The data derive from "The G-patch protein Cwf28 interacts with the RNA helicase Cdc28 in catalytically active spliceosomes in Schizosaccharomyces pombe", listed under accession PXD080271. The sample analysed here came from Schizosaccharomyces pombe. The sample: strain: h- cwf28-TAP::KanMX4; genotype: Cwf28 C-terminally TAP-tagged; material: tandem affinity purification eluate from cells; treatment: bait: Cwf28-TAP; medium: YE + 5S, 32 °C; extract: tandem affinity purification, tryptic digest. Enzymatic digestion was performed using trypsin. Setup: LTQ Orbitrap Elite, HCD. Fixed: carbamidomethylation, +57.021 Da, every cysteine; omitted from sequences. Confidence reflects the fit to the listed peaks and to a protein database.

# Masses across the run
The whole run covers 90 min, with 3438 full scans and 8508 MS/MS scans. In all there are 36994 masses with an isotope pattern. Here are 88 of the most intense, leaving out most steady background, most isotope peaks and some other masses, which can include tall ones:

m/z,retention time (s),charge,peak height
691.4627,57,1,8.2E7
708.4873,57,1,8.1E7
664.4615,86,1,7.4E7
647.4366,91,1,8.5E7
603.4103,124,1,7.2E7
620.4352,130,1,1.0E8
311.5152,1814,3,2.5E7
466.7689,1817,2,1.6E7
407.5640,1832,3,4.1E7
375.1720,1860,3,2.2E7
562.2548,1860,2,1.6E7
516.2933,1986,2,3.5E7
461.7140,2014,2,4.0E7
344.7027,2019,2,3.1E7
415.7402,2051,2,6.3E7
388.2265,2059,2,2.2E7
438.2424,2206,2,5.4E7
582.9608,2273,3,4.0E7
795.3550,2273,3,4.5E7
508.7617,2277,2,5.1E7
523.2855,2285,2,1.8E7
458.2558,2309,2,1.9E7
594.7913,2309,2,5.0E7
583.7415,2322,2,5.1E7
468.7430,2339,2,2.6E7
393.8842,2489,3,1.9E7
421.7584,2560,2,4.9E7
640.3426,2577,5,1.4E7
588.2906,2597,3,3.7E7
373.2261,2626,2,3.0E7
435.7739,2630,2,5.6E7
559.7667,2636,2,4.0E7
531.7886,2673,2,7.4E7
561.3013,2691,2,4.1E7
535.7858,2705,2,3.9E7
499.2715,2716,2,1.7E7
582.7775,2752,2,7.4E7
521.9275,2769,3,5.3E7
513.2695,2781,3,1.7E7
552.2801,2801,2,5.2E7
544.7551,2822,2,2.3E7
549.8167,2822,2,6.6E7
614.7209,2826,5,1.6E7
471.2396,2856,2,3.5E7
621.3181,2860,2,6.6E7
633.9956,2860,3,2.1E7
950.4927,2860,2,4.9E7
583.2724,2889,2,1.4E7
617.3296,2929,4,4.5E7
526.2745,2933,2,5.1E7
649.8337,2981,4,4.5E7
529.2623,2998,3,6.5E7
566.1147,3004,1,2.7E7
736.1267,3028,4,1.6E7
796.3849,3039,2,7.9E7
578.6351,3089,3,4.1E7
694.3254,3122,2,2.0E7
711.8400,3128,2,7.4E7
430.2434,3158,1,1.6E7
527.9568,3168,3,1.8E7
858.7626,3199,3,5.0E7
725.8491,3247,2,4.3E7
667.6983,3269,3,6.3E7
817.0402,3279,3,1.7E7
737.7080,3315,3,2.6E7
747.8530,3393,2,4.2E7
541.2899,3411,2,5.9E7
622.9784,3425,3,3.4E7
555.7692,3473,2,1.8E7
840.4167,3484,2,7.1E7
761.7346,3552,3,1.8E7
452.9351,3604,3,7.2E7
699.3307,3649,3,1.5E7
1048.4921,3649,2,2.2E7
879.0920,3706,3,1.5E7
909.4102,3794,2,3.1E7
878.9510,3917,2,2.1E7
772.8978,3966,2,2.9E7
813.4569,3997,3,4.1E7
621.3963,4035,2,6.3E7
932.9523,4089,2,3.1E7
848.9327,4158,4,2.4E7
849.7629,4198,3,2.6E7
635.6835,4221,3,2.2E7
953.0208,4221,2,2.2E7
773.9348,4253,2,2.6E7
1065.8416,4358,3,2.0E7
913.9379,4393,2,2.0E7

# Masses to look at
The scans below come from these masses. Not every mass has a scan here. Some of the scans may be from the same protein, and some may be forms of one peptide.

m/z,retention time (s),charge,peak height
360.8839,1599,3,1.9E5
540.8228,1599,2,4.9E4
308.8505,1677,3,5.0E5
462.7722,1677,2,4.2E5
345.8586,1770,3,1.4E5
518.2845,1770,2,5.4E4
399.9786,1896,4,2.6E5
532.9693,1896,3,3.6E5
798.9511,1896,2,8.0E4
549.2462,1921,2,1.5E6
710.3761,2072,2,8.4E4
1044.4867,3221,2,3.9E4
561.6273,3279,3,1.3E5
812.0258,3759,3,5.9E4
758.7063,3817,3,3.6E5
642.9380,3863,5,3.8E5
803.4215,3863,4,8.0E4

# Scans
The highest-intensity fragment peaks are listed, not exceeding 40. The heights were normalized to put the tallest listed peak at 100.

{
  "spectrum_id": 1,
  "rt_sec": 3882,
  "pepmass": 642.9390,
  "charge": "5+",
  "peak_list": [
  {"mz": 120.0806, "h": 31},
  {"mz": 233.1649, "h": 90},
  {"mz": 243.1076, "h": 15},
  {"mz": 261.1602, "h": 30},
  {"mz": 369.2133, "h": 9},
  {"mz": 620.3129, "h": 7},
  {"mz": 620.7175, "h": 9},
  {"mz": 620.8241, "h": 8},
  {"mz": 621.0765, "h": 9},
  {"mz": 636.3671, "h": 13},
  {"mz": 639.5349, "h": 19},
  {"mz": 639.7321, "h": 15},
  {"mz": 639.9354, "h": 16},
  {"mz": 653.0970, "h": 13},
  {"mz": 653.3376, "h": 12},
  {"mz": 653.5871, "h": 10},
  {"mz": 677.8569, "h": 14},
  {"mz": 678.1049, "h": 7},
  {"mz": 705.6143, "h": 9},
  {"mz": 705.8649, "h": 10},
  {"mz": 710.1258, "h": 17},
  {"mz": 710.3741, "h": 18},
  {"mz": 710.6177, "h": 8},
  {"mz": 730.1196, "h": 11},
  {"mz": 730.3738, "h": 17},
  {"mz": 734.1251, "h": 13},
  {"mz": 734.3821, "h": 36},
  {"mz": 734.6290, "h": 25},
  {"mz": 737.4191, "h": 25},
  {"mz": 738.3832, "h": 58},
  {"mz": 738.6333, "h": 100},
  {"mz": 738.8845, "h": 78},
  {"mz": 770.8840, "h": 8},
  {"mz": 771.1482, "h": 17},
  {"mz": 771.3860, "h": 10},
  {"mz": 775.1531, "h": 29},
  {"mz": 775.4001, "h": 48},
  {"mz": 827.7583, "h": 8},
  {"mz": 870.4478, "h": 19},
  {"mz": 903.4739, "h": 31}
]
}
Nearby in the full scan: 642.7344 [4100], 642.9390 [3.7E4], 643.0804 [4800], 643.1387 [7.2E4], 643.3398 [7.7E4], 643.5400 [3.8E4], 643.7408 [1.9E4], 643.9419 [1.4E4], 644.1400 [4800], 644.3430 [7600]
Rank 1: LFNQVEIRPEMIGHYLGEFSITYKPTK
Probability correct: 60%
From: Small ribosomal subunit protein uS19A (rps1501, O94715) (or a close relative), if the peptide is right
Assignments:
imm(F): 120.0806
a2: 233.1649
b2: 261.1602
y6²⁺: 369.2133
y5: 636.3671
precursor-NH3⁵⁺: 639.5349
precursor-NH3⁵⁺ 13C: 639.7321
precursor-NH3⁵⁺ 13C2: 639.9354
y6: 737.4191
y22³⁺: 870.4478
y23³⁺: 903.4739

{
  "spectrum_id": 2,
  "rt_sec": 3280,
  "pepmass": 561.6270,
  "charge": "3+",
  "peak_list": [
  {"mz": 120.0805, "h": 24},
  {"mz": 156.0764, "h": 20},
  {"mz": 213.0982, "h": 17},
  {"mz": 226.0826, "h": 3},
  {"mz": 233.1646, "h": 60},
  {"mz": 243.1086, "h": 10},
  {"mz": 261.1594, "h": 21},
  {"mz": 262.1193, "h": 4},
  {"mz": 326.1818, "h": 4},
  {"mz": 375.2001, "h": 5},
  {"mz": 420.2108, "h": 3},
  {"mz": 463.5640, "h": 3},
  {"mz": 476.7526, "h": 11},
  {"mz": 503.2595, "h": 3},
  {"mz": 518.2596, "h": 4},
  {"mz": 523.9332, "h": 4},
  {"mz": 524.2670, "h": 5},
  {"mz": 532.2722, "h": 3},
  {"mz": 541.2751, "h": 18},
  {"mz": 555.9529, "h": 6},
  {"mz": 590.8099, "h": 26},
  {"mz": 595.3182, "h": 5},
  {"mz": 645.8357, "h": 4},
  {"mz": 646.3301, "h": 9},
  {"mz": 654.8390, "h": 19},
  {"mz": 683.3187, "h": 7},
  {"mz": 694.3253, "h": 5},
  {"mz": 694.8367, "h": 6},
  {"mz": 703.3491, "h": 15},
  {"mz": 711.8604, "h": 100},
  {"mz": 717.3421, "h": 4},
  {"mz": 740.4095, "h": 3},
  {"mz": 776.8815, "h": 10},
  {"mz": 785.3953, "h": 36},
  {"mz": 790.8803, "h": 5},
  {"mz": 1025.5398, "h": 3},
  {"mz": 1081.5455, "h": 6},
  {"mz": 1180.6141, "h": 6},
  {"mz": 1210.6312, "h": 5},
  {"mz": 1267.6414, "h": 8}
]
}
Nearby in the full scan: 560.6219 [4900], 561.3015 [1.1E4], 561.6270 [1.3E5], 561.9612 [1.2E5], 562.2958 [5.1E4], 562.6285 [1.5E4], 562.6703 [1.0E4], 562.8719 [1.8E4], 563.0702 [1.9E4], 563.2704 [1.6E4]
Rank 1: LFNQVEIRPEMIGH
Probability correct: 99%
From: Small ribosomal subunit protein uS19A (rps1501, O94715) (or a close relative)
Assignments:
imm(F): 120.0805
y1: 156.0764
y2: 213.0982
a2: 233.1646
internal NQ: 243.1086
b2: 261.1594
internal FN: 262.1193
y3: 326.1818
b3: 375.2001
y7²⁺: 420.2108
y8²⁺: 476.7526
b4: 503.2595
y13³⁺: 523.9332
y13³⁺ 13C: 524.2670
y9-H2O²⁺: 532.2722
y9²⁺: 541.2751
precursor-NH3³⁺: 555.9529
y10²⁺: 590.8099
y11-H2O²⁺: 645.8357
y11-NH3²⁺: 646.3301
y11²⁺: 654.8390
y6: 683.3187
y12-NH3²⁺: 703.3491
y12²⁺: 711.8604
y13-NH3²⁺: 776.8815
y13²⁺: 785.3953
y9: 1081.5455
y10: 1180.6141

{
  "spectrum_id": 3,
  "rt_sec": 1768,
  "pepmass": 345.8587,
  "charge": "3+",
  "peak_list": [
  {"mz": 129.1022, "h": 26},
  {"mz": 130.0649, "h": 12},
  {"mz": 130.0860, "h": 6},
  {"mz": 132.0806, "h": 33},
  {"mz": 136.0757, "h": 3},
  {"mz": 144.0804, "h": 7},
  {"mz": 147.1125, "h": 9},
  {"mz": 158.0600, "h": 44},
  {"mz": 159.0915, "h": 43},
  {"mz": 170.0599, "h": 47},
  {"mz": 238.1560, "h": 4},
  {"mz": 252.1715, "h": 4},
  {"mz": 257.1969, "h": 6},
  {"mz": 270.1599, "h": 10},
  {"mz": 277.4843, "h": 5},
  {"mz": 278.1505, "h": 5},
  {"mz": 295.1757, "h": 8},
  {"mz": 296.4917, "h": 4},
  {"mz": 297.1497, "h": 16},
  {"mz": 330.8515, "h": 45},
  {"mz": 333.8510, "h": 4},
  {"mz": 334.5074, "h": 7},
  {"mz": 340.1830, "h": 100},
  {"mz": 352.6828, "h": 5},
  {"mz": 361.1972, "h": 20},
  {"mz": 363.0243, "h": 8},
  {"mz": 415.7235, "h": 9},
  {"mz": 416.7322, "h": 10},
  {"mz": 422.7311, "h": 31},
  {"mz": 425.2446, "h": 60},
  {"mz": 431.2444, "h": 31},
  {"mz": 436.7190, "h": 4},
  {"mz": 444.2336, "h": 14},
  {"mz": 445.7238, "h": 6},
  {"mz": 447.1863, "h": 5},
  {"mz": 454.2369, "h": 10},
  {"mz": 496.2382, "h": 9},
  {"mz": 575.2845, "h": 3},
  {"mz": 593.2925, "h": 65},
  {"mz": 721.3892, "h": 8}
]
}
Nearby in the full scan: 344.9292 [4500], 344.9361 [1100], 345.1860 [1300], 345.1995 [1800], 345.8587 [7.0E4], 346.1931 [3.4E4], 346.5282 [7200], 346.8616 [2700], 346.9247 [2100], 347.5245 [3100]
Rank 1: WKKPGYEK
Probability correct: 99%
From: Pre-mRNA-splicing factor cwf14 (cwf14, O74772)
Assignments:
y1-H2O: 129.1022
y1-NH3: 130.0860
imm(Y): 136.0757
y1: 147.1125
imm(W): 159.0915
internal KK: 257.1969
y5²⁺: 297.1497
precursor-NH3³⁺: 340.1830
y6-NH3²⁺: 352.6828
y6²⁺: 361.1972
y7-NH3²⁺: 416.7322
y7²⁺: 425.2446
b7-NH3²⁺: 436.7190
internal PGYE: 447.1863
y4: 496.2382
y5-H2O: 575.2845
y5: 593.2925
y6: 721.3892

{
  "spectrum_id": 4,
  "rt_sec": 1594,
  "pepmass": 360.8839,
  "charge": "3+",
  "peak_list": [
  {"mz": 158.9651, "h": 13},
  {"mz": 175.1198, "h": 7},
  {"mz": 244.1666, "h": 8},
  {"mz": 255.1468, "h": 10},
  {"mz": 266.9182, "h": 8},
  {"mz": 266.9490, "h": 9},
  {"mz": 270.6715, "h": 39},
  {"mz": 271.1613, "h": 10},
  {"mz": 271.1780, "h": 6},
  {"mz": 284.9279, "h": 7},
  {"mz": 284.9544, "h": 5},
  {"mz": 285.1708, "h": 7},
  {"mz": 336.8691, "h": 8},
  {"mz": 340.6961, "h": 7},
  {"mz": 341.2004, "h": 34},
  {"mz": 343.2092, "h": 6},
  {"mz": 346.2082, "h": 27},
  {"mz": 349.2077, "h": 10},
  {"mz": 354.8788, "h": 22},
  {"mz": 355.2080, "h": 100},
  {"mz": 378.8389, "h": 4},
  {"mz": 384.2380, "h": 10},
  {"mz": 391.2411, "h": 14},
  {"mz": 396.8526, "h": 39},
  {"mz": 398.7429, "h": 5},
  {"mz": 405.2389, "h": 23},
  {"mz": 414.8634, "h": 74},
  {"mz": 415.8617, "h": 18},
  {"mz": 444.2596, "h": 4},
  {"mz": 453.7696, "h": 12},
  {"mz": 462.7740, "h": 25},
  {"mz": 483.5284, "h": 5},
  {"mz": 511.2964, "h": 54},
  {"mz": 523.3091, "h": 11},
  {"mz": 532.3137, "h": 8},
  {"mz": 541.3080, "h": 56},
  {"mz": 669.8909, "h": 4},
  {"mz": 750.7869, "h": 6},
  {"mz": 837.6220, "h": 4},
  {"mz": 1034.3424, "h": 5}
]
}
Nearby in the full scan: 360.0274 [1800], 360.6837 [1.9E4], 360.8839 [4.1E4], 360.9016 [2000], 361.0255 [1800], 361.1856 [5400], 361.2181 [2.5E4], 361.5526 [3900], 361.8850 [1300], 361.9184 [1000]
Rank 1: RQVRPTAPR
Probability correct: 99%
From: Small ribosomal subunit protein eS10A (rps1001, O14112)
Assignments:
y1: 175.1198
y2-NH3: 255.1468
b4²⁺: 270.6715
y5²⁺: 271.1613
b2: 285.1708
y6-NH3²⁺: 340.6961
y3: 343.2092
y6²⁺: 349.2077
precursor-H2O³⁺: 354.8788
precursor-NH3³⁺: 355.2080
b3: 384.2380
y7²⁺: 398.7429
b7²⁺: 405.2389
y4: 444.2596
b8²⁺: 453.7696
y8²⁺: 462.7740
b4-NH3: 523.3091
y5: 541.3080

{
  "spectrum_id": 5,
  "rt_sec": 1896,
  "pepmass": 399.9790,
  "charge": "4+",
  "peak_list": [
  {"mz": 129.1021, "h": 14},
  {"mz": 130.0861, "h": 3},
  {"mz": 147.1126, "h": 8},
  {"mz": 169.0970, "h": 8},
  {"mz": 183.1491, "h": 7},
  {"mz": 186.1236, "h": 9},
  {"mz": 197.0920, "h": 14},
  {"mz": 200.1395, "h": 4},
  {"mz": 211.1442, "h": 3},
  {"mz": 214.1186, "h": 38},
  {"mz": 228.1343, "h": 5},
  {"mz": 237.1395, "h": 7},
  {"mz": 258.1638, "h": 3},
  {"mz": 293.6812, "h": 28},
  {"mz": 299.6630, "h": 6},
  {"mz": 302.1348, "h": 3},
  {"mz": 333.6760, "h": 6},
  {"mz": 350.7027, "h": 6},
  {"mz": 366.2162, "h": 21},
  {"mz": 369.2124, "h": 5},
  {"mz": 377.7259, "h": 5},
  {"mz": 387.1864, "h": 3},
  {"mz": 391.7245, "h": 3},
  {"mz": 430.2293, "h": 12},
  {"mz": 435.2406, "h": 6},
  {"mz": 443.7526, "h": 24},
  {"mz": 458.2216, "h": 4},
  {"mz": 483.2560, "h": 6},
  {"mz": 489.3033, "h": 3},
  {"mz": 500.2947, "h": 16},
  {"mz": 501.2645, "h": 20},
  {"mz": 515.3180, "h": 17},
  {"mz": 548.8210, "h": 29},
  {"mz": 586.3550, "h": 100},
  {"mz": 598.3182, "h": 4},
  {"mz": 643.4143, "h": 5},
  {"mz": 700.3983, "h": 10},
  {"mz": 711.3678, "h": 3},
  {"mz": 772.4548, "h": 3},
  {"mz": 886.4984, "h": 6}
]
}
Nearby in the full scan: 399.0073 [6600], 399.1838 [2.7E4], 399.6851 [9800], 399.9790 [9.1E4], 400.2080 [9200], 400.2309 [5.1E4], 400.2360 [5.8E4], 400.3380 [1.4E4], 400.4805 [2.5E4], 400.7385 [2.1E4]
Rank 1: AKTEAPLNEKPATVK
Probability correct: 99%
From: Small ribosomal subunit protein uS19A (rps1501, O94715)
Assignments:
y1-H2O: 129.1021
y1-NH3: 130.0861
y1: 147.1126
internal AP: 169.0970
internal PL-CO: 183.1491
b2: 200.1395
internal PL: 211.1442
internal LN: 228.1343
y5²⁺: 258.1638
b6²⁺: 299.6630
internal TEA: 302.1348
y10³⁺: 366.2162
internal PATV: 369.2124
y7-H2O²⁺: 377.7259
b4: 430.2293
y8-NH3²⁺: 435.2406
y8²⁺: 443.7526
b5-H2O: 483.2560
y9²⁺: 500.2947
b5: 501.2645
y5: 515.3180
y10²⁺: 548.8210
b6: 598.3182
y6: 643.4143
y7: 772.4548
y8: 886.4984

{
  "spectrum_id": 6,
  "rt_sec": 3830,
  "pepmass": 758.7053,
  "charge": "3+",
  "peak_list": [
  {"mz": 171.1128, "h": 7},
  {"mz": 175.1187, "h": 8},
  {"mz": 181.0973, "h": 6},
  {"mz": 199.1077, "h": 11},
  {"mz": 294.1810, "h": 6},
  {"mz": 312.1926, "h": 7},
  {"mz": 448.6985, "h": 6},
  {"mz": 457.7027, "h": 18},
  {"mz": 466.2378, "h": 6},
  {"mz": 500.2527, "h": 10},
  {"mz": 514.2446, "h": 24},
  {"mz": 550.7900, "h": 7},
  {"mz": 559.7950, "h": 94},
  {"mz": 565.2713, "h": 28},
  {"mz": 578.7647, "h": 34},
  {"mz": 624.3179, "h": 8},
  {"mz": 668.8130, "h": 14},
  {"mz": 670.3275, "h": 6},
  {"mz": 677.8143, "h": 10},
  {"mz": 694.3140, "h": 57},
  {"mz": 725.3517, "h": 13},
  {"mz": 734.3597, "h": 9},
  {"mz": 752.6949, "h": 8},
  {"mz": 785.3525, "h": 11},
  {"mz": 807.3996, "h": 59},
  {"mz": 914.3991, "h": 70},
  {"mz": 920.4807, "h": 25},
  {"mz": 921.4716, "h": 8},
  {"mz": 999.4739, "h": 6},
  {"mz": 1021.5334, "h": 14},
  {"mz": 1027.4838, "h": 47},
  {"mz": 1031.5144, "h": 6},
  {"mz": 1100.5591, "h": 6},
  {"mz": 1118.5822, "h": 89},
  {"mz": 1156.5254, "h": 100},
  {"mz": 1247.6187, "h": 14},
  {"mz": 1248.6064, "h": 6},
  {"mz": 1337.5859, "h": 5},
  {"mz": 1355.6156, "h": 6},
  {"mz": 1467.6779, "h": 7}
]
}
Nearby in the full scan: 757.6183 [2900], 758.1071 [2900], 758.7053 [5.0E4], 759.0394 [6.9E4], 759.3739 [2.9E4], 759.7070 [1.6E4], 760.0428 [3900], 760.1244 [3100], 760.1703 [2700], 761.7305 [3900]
Rank 1: RPPDGFDEIEPTLIEFQDR
Probability correct: 99%
From: Pre-mRNA-splicing factor cwf14 (cwf14, O74772)
Assignments:
internal PT-CO: 171.1128
y1: 175.1187
internal PT-H2O: 181.0973
internal PT: 199.1077
internal PTL-H2O: 294.1810
internal PTL: 312.1926
b8-H2O²⁺: 448.6985
b8²⁺: 457.7027
b4: 466.2378
b9²⁺: 514.2446
y9-H2O²⁺: 550.7900
y9²⁺: 559.7950
y4: 565.2713
b10²⁺: 578.7647
y10²⁺: 624.3179
b12-H2O²⁺: 668.8130
b6: 670.3275
b12²⁺: 677.8143
y5: 694.3140
b13-H2O²⁺: 725.3517
b13²⁺: 734.3597
precursor-H2O³⁺: 752.6949
b7: 785.3525
y6: 807.3996
b8: 914.3991
y7: 920.4807
y8: 1021.5334
b9: 1027.4838
y9: 1118.5822
b10: 1156.5254
y10: 1247.6187
b12-NH3: 1337.5859

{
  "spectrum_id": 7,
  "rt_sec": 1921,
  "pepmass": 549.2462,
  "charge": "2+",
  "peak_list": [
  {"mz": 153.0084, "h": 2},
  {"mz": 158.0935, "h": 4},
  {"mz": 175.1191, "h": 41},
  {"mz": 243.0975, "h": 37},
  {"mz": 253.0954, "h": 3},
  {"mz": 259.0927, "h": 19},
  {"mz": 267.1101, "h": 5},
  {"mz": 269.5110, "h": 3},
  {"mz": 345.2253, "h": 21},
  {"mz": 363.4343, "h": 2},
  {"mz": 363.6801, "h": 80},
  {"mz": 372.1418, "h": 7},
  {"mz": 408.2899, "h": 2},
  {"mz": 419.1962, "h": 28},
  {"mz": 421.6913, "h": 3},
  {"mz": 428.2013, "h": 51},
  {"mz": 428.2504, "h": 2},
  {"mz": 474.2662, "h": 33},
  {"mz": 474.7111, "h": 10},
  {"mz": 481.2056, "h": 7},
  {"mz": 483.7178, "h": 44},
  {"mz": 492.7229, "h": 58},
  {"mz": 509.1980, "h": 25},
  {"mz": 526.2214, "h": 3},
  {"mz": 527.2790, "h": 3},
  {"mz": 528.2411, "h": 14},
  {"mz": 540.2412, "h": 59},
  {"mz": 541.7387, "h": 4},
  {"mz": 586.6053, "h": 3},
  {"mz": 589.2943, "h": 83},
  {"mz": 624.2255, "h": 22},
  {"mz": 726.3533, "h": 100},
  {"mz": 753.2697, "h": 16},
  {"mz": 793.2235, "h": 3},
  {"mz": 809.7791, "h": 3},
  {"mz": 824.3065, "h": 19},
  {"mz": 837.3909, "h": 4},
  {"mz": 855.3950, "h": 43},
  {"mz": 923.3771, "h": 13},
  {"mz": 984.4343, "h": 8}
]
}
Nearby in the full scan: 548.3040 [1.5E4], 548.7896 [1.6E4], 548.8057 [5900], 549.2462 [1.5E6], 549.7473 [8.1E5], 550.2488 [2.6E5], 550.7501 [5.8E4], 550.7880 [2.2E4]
Rank 1: (+42.01)-AEEHDEAVR
Probability correct: 99%
From: Small ribosomal subunit protein uS19A (rps1501, O94715)
Assignments:
y1-NH3: 158.0935
y1: 175.1191
b2: 243.0975
internal HD: 253.0954
internal EE: 259.0927
internal EH: 267.1101
y3: 345.2253
y6²⁺: 363.6801
b3: 372.1418
y7-H2O²⁺: 419.1962
y7²⁺: 428.2013
y4: 474.2662
a4: 481.2056
y8-H2O²⁺: 483.7178
y8²⁺: 492.7229
b4: 509.1980
precursor-H2O²⁺: 540.2412
y5: 589.2943
b5: 624.2255
y6: 726.3533
b6: 753.2697
b7: 824.3065
y7-H2O: 837.3909
y7: 855.3950
b8: 923.3771
y8: 984.4343

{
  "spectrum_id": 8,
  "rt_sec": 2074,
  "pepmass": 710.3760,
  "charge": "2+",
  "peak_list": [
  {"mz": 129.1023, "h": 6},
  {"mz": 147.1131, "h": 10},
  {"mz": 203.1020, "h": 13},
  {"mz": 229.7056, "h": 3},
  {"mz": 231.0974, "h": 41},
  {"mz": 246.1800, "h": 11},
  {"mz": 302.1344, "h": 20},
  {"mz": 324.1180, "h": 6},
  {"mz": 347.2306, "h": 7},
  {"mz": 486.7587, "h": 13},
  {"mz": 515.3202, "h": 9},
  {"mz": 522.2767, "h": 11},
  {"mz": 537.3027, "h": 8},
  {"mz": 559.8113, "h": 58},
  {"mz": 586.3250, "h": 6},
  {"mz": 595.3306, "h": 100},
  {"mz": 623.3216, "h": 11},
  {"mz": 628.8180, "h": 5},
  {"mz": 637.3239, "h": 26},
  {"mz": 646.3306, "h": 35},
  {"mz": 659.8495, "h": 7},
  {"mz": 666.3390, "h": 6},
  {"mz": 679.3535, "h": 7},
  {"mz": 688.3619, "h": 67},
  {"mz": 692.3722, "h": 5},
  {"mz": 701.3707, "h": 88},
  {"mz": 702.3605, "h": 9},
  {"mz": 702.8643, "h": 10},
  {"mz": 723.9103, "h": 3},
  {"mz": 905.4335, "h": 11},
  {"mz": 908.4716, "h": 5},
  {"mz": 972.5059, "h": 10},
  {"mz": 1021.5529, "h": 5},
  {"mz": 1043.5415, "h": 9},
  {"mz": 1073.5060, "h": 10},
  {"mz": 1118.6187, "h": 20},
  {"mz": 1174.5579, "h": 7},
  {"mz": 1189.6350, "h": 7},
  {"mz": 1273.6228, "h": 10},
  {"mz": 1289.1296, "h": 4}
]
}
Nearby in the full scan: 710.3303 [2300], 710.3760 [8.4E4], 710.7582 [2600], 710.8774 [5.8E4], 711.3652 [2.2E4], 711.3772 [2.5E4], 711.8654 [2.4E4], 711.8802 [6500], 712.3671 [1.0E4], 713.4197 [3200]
Rank 1: TEAPLNEKPATVK plus a sodium ion in place of a proton (+21.982 Da), site not determined
Probability correct: 90%
From: Small ribosomal subunit protein uS19A (rps1501, O94715)
Assignments:
y1-H2O: 129.1023
y1: 147.1131
a2: 203.1020
b2: 231.0974
y2: 246.1800
b3: 302.1344
y3: 347.2306
y5: 515.3202
y10²⁺: 559.8113
y11-H2O²⁺: 586.3250
y11²⁺: 595.3306
b12-NH3²⁺: 628.8180
b12²⁺: 637.3239
y12²⁺: 659.8495
precursor-H2O²⁺: 701.3707
b8: 905.4335
y8: 908.4716
y9: 1021.5529
b10: 1073.5060
y10: 1118.6187
b11: 1174.5579
y11: 1189.6350
b12: 1273.6228

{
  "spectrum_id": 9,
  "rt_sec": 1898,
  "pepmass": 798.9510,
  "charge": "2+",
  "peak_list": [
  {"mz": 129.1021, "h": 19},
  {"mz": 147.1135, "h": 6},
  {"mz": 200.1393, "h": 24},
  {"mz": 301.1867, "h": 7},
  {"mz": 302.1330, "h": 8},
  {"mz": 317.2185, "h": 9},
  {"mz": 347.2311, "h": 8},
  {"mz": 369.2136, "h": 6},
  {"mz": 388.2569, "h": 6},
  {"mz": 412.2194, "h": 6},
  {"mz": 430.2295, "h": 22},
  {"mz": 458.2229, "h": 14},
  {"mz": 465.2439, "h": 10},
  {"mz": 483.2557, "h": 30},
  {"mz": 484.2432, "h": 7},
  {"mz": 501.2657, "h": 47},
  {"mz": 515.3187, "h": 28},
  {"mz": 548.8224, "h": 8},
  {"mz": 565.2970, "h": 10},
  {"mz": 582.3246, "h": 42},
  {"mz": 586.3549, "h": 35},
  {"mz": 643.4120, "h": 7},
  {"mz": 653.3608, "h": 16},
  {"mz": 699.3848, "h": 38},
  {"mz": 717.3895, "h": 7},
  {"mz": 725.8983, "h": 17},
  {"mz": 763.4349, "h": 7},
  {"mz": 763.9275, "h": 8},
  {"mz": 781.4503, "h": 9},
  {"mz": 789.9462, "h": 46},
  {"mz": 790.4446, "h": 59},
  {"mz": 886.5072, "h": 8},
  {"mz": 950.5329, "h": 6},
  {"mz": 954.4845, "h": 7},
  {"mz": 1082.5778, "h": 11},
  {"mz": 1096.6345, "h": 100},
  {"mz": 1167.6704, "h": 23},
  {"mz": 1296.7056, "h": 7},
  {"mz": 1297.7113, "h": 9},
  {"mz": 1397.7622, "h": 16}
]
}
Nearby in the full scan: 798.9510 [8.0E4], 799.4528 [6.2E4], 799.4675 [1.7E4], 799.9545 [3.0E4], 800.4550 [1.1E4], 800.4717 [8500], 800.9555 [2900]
The same neutral mass as scan 5, at another charge and at about the same time. The peaks in common include that scan's b2, b4, b5, y1, y5, y6, y8 and y10²⁺.
Rank 1: AKTEAPLNEKPATVK
Probability correct: 99%
From: Small ribosomal subunit protein uS19A (rps1501, O94715)
Assignments:
y1-H2O: 129.1021
y1: 147.1135
b2: 200.1393
b3: 301.1867
internal TEA: 302.1330
y3: 347.2311
internal PATV: 369.2136
b4-H2O: 412.2194
b4: 430.2295
b5-H2O: 483.2557
b5-NH3: 484.2432
b5: 501.2657
y5: 515.3187
y10²⁺: 548.8224
internal PLNEK: 582.3246
y6: 643.4120
y13²⁺: 699.3848
b14-NH3²⁺: 717.3895
b14²⁺: 725.8983
y14²⁺: 763.4349
precursor-H2O²⁺: 789.9462
precursor-NH3²⁺: 790.4446
y8: 886.5072
b9: 954.4845
b10: 1082.5778
y10: 1096.6345
y11: 1167.6704
y12: 1296.7056
y12 13C: 1297.7113
y13: 1397.7622

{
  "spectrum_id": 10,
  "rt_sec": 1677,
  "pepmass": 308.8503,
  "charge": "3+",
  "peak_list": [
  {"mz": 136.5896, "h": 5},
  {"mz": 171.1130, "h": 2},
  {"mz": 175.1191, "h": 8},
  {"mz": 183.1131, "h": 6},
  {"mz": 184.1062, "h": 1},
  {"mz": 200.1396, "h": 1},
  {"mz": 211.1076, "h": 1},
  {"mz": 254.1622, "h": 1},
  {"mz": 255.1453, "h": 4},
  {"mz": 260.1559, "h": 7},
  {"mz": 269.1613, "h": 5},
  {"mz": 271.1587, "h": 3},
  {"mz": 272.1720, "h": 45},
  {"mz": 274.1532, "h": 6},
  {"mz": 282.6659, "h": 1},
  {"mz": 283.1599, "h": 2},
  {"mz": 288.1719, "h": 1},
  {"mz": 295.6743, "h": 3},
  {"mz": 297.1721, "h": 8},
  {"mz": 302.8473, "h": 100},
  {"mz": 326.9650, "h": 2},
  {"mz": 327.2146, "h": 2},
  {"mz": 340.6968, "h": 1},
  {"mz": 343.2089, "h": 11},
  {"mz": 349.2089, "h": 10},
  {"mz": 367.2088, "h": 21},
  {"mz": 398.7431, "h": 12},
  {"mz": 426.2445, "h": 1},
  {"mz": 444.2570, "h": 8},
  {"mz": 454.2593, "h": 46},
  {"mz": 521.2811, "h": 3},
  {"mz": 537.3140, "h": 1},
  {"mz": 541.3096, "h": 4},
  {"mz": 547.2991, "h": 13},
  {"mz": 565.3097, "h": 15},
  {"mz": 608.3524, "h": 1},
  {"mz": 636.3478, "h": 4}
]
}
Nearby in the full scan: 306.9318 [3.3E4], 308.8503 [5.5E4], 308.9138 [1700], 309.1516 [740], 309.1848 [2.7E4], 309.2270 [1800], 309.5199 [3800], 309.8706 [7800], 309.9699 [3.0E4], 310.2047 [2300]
Relative to scan 4, the neutral mass is about 156.10 Da lighter. The peaks in common include that scan's y1, y3, y4, y5, y5²⁺, y6²⁺ and y7²⁺.
Rank 1: QVRPTAPR
Probability correct: 99%
From: Small ribosomal subunit protein eS10A (rps1001, O14112)
Assignments:
y2²⁺: 136.5896
y1: 175.1191
b3-NH3²⁺: 184.1062
a2: 200.1396
b2-NH3: 211.1076
y2-H2O: 254.1622
y2-NH3: 255.1453
y5²⁺: 271.1587
y2: 272.1720
b5-H2O²⁺: 282.6659
b5-NH3²⁺: 283.1599
precursor-H2O³⁺: 302.8473
y6-NH3²⁺: 340.6968
y3: 343.2089
y6²⁺: 349.2089
b3-NH3: 367.2088
y7²⁺: 398.7431
y4-H2O: 426.2445
y4: 444.2570
y5: 541.3096
b5-NH3: 565.3097
b6-NH3: 636.3478

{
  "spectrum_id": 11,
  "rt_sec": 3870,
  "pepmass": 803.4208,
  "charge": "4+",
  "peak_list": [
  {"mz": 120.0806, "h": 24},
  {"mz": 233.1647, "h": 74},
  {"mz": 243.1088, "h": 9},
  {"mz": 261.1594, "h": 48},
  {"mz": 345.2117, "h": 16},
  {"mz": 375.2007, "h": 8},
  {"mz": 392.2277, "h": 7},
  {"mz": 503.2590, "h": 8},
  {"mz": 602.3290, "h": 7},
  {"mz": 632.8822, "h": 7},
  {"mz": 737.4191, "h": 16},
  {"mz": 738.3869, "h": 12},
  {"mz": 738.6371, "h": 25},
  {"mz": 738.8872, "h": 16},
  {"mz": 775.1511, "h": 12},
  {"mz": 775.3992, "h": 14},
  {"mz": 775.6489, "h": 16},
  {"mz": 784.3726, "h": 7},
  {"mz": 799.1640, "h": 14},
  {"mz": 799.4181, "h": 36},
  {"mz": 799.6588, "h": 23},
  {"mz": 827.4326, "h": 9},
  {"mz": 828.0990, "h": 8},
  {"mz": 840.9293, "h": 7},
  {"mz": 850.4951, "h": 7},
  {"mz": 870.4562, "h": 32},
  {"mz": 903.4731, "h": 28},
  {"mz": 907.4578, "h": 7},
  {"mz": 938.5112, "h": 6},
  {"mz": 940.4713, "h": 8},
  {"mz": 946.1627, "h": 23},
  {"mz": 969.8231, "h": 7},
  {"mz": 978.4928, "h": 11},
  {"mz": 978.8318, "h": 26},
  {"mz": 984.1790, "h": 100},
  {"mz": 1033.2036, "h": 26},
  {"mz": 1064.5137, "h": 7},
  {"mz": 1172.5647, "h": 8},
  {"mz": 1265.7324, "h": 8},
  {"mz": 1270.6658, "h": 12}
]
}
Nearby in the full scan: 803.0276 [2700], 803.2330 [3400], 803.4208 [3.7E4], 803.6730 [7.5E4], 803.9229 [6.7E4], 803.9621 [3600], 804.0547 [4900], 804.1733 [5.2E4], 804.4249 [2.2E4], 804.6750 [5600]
Against scan 2, the neutral mass is about 1527.79 Da heavier. The peaks in common include that scan's b2, b3 and b4. Moved by the same mass, divided by the ion's charge: scan 2's y13³⁺ to 1033.2036 (y26³⁺ here).
Rank 1: LFNQVEIRPEMIGHYLGEFSITYKPTK
Probability correct: 90%
From: Small ribosomal subunit protein uS19A (rps1501, O94715) (or a close relative)
Assignments:
imm(F): 120.0806
a2: 233.1647
internal NQ: 243.1088
b2: 261.1594
y3: 345.2117
b3: 375.2007
b4: 503.2590
b5: 602.3290
y6: 737.4191
y25⁴⁺: 738.3869
y25⁴⁺ 13C: 738.6371
y25⁴⁺ 13C2: 738.8872
y26⁴⁺: 775.1511
y26⁴⁺ 13C: 775.3992
y26⁴⁺ 13C2: 775.6489
precursor-NH3⁴⁺: 799.1640
precursor-NH3⁴⁺ 13C: 799.4181
y21³⁺: 827.4326
y7: 850.4951
y22³⁺: 870.4562
y23³⁺: 903.4731
y24³⁺: 946.1627
y25³⁺: 984.1790
y26³⁺: 1033.2036
b20-NH3²⁺: 1172.5647
y11: 1270.6658

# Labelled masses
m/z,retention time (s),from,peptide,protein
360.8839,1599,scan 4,RQVRPTAPR,rps1001
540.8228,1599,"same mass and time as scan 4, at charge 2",RQVRPTAPR,rps1001
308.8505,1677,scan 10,QVRPTAPR,rps1001
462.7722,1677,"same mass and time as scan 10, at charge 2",QVRPTAPR,rps1001
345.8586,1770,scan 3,WKKPGYEK,cwf14
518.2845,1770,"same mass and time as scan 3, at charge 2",WKKPGYEK,cwf14
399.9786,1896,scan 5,AKTEAPLNEKPATVK,rps1501
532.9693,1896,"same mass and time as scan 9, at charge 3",AKTEAPLNEKPATVK,rps1501
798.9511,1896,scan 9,AKTEAPLNEKPATVK,rps1501
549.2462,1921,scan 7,(+42.01)-AEEHDEAVR,rps1501
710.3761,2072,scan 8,"TEAPLNEKPATVK, carrying a sodium ion in place of a proton (+21.982 Da) at an undetermined site",rps1501
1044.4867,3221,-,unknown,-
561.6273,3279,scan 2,LFNQVEIRPEMIGH,rps1501 (or a close relative)
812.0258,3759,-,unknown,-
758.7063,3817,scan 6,RPPDGFDEIEPTLIEFQDR,cwf14
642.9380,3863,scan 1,LFNQVEIRPEMIGHYLGEFSITYKPTK (uncertain),"rps1501 (or a close relative), if the peptide is right"
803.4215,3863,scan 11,LFNQVEIRPEMIGHYLGEFSITYKPTK,rps1501 (or a close relative)

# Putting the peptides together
- Scans 2, 5, 7, 8, 9 and 11: 5 peptides of Small ribosomal subunit protein uS19A (rps1501, O94715). These scans cover residues 2-10, 71-85 and 109-135 of its 153 residues. 2 of the peptides could also come from a close relative. Scan 1 may belong here too.
- Scans 3 and 6: 2 peptides of Pre-mRNA-splicing factor cwf14 (cwf14, O74772). These scans cover residues 11-29 and 92-99 of its 146 residues.
- Scans 4 and 10: 2 peptides of Small ribosomal subunit protein eS10A (rps1001, O14112). These scans cover residues 93-101 of its 144 residues.